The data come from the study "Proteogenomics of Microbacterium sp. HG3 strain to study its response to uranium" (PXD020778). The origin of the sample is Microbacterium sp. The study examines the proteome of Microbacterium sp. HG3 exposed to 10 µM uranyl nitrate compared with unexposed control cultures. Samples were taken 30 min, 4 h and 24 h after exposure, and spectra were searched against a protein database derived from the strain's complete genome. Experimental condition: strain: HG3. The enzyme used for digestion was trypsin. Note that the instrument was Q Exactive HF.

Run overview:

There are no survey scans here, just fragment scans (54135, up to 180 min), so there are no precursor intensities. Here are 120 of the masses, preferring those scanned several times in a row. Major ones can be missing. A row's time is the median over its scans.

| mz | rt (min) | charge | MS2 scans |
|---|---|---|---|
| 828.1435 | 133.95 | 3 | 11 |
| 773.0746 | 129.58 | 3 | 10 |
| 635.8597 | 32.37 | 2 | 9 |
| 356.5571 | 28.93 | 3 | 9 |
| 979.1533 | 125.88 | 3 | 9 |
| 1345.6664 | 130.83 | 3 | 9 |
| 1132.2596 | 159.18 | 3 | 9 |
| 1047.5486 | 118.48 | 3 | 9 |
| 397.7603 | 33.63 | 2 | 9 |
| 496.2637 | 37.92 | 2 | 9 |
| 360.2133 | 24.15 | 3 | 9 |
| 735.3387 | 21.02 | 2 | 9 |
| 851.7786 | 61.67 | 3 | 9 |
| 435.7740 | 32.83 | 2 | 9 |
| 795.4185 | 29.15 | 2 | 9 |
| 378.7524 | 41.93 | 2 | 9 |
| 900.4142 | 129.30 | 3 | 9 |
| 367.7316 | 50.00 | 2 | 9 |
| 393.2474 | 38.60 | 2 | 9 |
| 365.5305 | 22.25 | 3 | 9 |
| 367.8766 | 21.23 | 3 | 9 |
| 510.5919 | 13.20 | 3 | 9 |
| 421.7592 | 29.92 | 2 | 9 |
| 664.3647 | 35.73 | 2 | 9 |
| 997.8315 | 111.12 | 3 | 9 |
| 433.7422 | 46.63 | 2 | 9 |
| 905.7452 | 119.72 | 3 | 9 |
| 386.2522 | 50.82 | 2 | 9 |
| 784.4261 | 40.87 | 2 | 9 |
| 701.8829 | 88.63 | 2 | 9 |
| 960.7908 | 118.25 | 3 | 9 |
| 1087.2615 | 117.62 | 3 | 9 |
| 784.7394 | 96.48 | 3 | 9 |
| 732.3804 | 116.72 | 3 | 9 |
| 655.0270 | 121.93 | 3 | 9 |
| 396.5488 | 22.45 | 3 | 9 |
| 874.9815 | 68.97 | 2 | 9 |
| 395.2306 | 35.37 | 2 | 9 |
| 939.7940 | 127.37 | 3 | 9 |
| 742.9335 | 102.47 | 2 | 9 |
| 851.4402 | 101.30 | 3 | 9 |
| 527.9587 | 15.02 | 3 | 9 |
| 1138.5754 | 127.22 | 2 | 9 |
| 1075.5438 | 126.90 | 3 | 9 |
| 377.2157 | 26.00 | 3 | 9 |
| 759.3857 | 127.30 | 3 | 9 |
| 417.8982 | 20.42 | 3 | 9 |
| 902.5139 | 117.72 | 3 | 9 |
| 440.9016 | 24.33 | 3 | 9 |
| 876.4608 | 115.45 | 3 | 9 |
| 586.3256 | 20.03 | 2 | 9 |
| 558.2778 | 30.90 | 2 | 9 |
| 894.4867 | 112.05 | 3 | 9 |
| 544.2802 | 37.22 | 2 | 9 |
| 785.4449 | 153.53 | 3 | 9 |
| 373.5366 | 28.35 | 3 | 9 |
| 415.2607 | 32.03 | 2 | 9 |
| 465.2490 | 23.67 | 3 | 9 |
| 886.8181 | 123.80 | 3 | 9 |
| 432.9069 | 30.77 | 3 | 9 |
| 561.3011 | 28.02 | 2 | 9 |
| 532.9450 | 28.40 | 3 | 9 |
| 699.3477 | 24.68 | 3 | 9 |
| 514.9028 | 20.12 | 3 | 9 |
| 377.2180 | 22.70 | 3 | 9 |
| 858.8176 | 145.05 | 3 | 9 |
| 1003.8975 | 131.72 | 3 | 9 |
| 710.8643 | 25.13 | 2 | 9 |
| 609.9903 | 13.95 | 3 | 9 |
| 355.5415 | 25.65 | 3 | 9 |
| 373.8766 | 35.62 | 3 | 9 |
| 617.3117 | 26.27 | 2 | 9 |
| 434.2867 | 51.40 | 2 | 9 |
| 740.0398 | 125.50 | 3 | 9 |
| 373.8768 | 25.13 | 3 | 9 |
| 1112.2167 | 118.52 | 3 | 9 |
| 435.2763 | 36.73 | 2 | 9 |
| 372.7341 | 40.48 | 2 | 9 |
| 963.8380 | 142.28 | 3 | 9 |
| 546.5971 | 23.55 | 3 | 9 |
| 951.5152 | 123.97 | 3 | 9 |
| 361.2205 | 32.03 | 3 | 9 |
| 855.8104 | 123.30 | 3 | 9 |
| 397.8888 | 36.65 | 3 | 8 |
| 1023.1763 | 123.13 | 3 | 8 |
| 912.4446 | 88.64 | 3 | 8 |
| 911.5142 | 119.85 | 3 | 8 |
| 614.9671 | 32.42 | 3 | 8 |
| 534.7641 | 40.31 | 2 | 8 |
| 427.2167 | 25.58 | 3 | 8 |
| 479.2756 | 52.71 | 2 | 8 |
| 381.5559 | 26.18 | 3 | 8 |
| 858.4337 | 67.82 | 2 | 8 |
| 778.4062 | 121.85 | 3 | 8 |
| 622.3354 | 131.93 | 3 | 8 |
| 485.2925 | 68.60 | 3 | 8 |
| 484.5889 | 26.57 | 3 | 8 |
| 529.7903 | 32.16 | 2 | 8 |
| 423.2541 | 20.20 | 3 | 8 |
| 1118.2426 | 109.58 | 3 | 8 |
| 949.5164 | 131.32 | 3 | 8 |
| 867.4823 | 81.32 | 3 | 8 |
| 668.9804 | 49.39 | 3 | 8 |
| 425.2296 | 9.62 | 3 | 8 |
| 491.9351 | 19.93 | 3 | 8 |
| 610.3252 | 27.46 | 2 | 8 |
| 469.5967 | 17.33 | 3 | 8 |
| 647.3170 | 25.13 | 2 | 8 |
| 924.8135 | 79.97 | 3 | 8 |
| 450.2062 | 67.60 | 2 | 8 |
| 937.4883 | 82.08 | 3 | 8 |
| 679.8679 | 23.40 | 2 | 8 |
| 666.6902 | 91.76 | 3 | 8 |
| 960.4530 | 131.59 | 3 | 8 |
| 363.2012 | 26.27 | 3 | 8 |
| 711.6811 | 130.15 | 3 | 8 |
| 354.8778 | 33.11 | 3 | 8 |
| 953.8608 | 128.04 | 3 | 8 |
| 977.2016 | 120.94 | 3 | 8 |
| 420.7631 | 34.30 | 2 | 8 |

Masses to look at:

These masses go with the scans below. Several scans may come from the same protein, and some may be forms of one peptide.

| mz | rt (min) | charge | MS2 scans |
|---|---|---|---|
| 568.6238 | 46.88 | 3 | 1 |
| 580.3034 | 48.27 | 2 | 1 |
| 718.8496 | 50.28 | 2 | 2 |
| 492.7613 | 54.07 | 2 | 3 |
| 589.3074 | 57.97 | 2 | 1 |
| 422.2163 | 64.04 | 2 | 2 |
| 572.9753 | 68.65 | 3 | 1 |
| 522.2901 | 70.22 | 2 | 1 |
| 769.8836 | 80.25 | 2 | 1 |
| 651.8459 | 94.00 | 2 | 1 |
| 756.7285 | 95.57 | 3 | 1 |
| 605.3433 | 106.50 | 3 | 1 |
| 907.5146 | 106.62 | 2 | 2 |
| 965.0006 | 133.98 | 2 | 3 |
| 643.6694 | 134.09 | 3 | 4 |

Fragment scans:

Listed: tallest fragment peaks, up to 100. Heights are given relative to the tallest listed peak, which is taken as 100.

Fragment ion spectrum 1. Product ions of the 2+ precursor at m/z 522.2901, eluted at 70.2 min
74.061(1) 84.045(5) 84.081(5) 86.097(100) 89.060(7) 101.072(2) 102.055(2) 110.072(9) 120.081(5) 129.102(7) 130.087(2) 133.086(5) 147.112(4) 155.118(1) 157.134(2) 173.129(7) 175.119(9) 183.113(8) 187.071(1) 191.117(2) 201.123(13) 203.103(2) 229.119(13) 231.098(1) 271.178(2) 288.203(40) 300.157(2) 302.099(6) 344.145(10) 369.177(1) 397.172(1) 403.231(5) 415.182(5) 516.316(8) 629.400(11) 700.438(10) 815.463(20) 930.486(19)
Best candidate: IDDALLDLR (0.99)
Peaks accounted for: L/I immonium 86.097 | y2 288.203 | y7 815.463 | y8 930.486 | a2 201.123 | b2 229.119 | y5 629.400 | y6 700.438 | b3 344.145 | y1 175.119 | y4 516.316 | internal DDA 302.099 | y3 403.231 | b4 415.182 | y2-NH3 271.178 | internal DAL 300.157 | b4-H2O 397.172 | internal DA 187.071

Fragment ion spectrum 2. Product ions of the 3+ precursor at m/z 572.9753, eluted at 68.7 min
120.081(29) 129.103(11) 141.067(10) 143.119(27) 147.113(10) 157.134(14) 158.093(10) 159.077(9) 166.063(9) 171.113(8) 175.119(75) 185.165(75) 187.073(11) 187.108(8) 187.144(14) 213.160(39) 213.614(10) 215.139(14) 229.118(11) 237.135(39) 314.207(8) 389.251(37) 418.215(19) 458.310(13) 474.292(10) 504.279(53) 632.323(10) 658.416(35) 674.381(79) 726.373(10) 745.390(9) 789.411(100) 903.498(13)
Best candidate: VLTSGGASAAIDGIDTLR (0.90)
Peaks accounted for: y7 789.411 | y6 674.381 | a2 185.165 | y1 175.119 | y4 504.279 | b2 213.160 | y3 389.251 | internal GI-CO 143.119 | internal LT-CO 187.144 | internal LT 215.139 | internal ID 229.118 | internal AS-H2O 141.067 | y1-NH3 158.093 | b9-H2O 726.373 | internal AS 159.077 | b3 314.207 | internal GI 171.113

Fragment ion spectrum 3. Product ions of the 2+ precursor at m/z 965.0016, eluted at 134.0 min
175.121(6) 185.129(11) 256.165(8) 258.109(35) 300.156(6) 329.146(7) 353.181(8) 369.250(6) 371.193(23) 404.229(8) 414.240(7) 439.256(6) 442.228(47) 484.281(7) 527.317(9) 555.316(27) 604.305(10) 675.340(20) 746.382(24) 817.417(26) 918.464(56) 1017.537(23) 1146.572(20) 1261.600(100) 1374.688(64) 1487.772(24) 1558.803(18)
Best candidate: ADALALIDEVTAAAAEAASR (0.99)
Peaks accounted for: y13 1261.600 | y14 1374.688 | y10 918.464 | b5 442.228 | b3 258.109 | b6 555.316 | y9 817.417 | y8 746.382 | y15 1487.772 | y11 1017.537 | b4 371.193 | y12 1146.572 | y7 675.340 | y16 1558.803 | internal AL 185.129 | y6 604.305 | a6 527.317 | internal ALA 256.165 | y4 404.229 | b4-H2O 353.181 | internal ALAL 369.250 | internal DAL 300.156 | y1 175.121

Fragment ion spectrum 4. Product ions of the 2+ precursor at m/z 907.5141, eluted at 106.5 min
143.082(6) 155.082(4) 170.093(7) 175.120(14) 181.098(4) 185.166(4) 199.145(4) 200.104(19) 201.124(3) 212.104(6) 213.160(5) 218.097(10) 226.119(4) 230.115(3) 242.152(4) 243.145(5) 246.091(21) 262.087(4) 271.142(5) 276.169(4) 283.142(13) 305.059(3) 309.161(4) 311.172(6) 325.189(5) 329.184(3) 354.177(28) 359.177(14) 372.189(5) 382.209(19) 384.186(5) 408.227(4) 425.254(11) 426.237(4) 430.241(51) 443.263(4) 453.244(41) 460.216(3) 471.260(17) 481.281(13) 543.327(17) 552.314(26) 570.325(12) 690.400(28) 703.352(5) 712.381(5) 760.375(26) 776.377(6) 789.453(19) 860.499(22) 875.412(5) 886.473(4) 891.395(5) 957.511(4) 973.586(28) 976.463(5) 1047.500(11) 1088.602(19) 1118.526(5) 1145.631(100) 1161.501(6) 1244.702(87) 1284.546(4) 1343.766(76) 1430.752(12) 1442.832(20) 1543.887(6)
Best candidate: AAGATVVVGDLAVFLPASR (0.99)
Peaks accounted for: y11 1145.631 | y12 1244.702 | y13 1343.766 | y4 430.241 | b6-H2O 453.244 | y9 973.586 | b5-H2O 354.177 | y6 690.400 | b7-H2O 552.314 | y8 860.499 | y14 1442.832 | y7 789.453 | y10 1088.602 | b3 200.104 | y5 543.327 | b6 471.260 | y1 175.120 | b7 570.325 | internal GAT-H2O 212.104 | b2 143.082 | y15 1543.887 | b5 372.189 | b4 271.142 | a4 243.145 | a6 443.263 | internal VV 199.145 | internal GAT 230.115 | internal GATV 329.184 | internal TV 201.124

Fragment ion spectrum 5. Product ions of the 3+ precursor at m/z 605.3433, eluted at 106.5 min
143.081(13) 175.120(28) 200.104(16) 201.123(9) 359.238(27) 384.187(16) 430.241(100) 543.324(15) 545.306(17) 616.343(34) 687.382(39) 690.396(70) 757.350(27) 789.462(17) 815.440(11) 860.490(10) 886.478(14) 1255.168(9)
The same neutral mass as scan 4, in a different charge state and at about the same time. The peaks in common include that scan's b2, b3, y1, y4, y5, y6, y7 and y8.
Best candidate: AAGATVVVGDLAVFLPASR (0.90)
Peaks accounted for: y4 430.241 | y6 690.396 | y1 175.120 | y7 789.462 | b3 200.104 | y5 543.324 | b2 143.081 | y8 860.490 | internal TV 201.123

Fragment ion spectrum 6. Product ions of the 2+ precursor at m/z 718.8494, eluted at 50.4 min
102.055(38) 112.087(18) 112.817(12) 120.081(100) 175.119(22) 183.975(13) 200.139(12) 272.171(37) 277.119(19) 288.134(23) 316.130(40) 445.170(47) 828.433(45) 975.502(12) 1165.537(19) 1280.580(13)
Best candidate: [Gln->pyro-Glu]-QGFEFGTTTGRPR (0.90)
Peaks accounted for: F immonium 120.081 | b4 445.170 | y8-NH3 828.433 | b3 316.130 | E immonium 102.055 | y2 272.171 | a3 288.134 | y1 175.119 | internal FE 277.119 | b11 1165.537 | R-NH3 immonium 112.087 | y9-NH3 975.502

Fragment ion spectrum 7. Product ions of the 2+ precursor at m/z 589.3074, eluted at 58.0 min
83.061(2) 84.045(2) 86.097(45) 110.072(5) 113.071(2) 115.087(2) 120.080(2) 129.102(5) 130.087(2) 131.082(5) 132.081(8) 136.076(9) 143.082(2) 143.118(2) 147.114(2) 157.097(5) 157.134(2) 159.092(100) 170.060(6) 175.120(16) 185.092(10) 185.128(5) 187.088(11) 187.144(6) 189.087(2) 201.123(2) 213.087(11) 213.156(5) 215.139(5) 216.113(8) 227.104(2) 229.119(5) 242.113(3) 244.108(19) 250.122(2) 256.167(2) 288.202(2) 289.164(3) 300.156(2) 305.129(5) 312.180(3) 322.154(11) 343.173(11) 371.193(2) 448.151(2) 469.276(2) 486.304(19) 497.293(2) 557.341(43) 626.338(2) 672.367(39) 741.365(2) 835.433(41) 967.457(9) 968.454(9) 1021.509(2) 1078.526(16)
Best candidate: VGWYDAPITR (0.90)
Peaks accounted for: W immonium 159.092 | L/I immonium 86.097 | y5 557.341 | y7 835.433 | y6 672.367 | y4 486.304 | internal GW 244.108 | y1 175.120 | y9 1078.526 | b3 343.173 | Y immonium 136.076 | internal GW-CO 216.113 | internal IT-CO 187.144 | a2 129.102 | b2 157.097 | internal IT 215.139 | y8 1021.509 | y4-NH3 469.276

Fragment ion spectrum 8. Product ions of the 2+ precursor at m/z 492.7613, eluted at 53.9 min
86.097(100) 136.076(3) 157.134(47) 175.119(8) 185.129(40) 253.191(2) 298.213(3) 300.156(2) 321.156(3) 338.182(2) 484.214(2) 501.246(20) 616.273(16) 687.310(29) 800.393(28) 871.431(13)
Best candidate: LALADYYR (0.99)
Peaks accounted for: L/I immonium 86.097 | a2 157.134 | b2 185.129 | y5 687.310 | y6 800.393 | y3 501.246 | y4 616.273 | y7 871.431 | y1 175.119 | Y immonium 136.076 | b3 298.213 | y2-NH3 321.156 | internal LAD 300.156 | y2 338.182 | y3-NH3 484.214

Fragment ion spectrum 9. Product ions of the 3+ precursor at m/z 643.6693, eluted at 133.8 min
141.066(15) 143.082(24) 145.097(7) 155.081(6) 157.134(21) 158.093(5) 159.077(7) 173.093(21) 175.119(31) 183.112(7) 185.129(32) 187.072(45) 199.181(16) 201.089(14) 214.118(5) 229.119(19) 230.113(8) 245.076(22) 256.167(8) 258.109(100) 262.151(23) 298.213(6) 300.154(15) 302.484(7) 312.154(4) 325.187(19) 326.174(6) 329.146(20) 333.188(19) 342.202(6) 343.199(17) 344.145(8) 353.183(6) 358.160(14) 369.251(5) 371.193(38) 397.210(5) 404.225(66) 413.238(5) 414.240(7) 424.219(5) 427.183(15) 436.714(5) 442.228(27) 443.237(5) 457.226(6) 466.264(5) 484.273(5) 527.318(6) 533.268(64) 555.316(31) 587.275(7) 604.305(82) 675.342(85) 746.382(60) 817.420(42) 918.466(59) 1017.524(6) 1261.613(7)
The same neutral mass as scan 3, at another charge and at about the same time. Recurring here: that scan's y4, y6, y7, y8, y9, y10, y11 and y13.
Best candidate: ADALALIDEVTAAAAEAASR (0.99)
Peaks accounted for: b3 258.109 | y7 675.342 | y6 604.305 | y4 404.225 | y5 533.268 | y8 746.382 | y10 918.466 | b2 187.072 | y9 817.420 | b4 371.193 | internal AL 185.129 | b6 555.316 | y1 175.119 | b5 442.228 | internal AA 143.082 | y2 262.151 | internal DE 245.076 | internal TA 173.093 | internal AL-CO 157.134 | y3 333.188 | internal ID 229.119 | a4 343.199 | internal DAL 300.154 | internal IDE 358.160 | internal AE 201.089 | internal DEV 344.145 | a3 230.113 | internal ALA 256.167 | y13 1261.613 | internal TA-CO 145.097 | a2 159.077 | y6-NH3 587.275 | y11 1017.524 | internal TA-H2O 155.081 | b4-H2O 353.183 | internal LID 342.202 | internal LAL 298.213 | a6 527.318 | internal ALAL 369.251 | y1-NH3 158.093 | internal AAA 214.118 | b5-H2O 424.219 | internal ALID 413.238

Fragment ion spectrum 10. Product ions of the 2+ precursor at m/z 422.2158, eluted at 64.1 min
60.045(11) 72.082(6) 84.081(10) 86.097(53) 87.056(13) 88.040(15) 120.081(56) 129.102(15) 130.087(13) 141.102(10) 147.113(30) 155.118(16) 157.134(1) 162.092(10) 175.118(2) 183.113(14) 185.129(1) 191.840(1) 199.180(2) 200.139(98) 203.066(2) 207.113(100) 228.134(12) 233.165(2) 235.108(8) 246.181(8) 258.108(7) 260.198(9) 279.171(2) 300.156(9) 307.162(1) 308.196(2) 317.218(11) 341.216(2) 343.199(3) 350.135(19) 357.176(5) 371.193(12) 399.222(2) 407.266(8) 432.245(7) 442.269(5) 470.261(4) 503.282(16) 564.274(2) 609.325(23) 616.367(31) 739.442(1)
Best candidate: SFSDFLK (0.95)
Peaks accounted for: a2 207.113 | F immonium 120.081 | L/I immonium 86.097 | y1 147.113 | y5 609.325 | internal FSD 350.135 | y1-H2O 129.102 | D immonium 88.040 | y1-NH3 130.087 | a1 60.045 | K-NH3 immonium 84.081 | y2 260.198 | y3 407.266 | b2 235.108 | internal SD 203.066

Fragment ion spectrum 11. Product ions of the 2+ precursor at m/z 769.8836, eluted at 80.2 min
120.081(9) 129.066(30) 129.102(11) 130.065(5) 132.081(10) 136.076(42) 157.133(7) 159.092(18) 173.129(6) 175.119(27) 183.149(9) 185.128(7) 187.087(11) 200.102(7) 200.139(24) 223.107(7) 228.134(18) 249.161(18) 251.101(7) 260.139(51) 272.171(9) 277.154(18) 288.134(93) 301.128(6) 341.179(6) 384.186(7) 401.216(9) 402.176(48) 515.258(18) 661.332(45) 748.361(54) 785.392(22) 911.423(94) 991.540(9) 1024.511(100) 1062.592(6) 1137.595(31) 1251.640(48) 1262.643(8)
Best candidate: TWNILYSPYPER (0.99)
Peaks accounted for: y8 1024.511 | y7 911.423 | b2 288.134 | y6 748.361 | a2 260.139 | b3 402.176 | y10 1251.640 | y5 661.332 | Y immonium 136.076 | y9 1137.595 | y1 175.119 | internal NI-CO 200.139 | internal LY 277.154 | b4 515.258 | internal NI 228.134 | internal LY-CO 249.161 | W immonium 159.092 | y3 401.216 | internal YS-CO 223.107 | y3-NH3 384.186 | internal YS 251.101 | internal WN 301.128

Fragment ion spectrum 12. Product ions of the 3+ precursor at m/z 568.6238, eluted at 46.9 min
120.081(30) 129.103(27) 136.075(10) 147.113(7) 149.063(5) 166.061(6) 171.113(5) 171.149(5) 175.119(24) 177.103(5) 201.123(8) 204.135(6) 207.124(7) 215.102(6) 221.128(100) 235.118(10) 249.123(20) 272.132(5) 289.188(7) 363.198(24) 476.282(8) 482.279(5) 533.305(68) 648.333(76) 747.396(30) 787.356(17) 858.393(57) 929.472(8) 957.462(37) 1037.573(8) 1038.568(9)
Best candidate: LSEDRADAVVDGLTSR (0.99)
Peaks accounted for: y6 648.333 | y5 533.305 | b8 858.393 | b9 957.462 | y7 747.396 | y3 363.198 | y1 175.119 | b7 787.356 | y4 476.282 | a9 929.472 | b2 201.123 | internal VD 215.102 | internal AV 171.113

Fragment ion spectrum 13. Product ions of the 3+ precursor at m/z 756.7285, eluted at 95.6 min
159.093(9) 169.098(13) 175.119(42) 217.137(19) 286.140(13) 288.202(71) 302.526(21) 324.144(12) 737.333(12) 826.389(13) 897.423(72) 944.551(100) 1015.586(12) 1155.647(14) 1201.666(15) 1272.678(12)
Best candidate: HWATATSAAVADAAPAFILDLR (0.90)
Peaks accounted for: y8 944.551 | b9 897.423 | y2 288.202 | y1 175.119 | y11 1201.666 | internal AP 169.098 | b8 826.389 | internal VAD 286.140 | b7-H2O 737.333 | y9 1015.586 | b2 324.144 | y12 1272.678 | W immonium 159.093

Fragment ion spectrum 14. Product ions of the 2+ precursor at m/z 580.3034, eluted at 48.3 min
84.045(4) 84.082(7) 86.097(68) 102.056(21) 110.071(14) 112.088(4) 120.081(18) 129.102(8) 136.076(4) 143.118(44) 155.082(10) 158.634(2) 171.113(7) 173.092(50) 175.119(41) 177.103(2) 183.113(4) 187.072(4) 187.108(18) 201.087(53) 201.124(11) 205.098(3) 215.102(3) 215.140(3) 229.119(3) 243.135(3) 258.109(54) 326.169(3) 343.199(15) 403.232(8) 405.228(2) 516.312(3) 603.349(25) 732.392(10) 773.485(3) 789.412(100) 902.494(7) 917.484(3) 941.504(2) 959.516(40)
Best candidate: AEGIGESLIDR (0.99)
Peaks accounted for: y7 789.412 | L/I immonium 86.097 | b3 258.109 | b2 201.087 | a2 173.092 | internal GI-CO 143.118 | y1 175.119 | y9 959.516 | y5 603.349 | E immonium 102.056 | internal SL 201.124 | y6 732.392 | y3 403.232 | y8 902.494 | internal GI 171.113 | internal EG 187.072 | internal SL-H2O 183.113 | E-H2O immonium 84.045 | R-NH3 immonium 112.088 | y4 516.312 | internal ID 229.119 | y9-H2O 941.504

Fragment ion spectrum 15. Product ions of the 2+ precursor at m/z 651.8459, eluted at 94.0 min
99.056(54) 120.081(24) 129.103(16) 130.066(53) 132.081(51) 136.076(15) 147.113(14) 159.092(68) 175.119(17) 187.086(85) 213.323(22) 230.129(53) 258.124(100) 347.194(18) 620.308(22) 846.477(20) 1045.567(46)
Best candidate: AWAQLLSWAEK (0.99)
Peaks accounted for: b2 258.124 | W immonium 159.092 | a2 230.129 | y9 1045.567 | y5 620.308 | y7 846.477 | y3 347.194 | y1-H2O 129.103 | y1 147.113

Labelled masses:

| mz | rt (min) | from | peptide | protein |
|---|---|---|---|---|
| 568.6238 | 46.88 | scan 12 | LSEDRADAVVDGLTSR | - |
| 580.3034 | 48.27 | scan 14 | AEGIGESLIDR | - |
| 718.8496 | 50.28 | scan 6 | [Gln->pyro-Glu]-QGFEFGTTTGRPR | Adenylosuccinate synthase (A0ACD4B5X1) |
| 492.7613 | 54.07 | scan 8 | LALADYYR | nagB |
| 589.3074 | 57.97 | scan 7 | VGWYDAPITR | Adenylosuccinate synthase (A0ACD4B5X1) |
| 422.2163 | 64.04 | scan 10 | SFSDFLK | NYN domain-containing protein (A0ACD4B345) |
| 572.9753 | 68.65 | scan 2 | VLTSGGASAAIDGIDTLR | - |
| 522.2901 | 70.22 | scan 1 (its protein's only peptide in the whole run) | IDDALLDLR | MDR family MFS transporter (A0AAJ5V958) (rests on one peptide) |
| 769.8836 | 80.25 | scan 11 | TWNILYSPYPER | - |
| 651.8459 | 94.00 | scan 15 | AWAQLLSWAEK | - |
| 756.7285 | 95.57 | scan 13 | HWATATSAAVADAAPAFILDLR | - |
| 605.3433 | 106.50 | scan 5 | AAGATVVVGDLAVFLPASR | - |
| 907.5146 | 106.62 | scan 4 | AAGATVVVGDLAVFLPASR | - |
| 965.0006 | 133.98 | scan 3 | ADALALIDEVTAAAAEAASR | - |
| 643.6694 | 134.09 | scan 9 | ADALALIDEVTAAAAEAASR | - |

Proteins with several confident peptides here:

- Scans 6 and 7: 2 peptides of Adenylosuccinate synthase (NMQ05_00465, A0ACD4B5X1, Microbacterium maritypicum). These scans cover residues 292-304 and 306-315 of its 428 residues.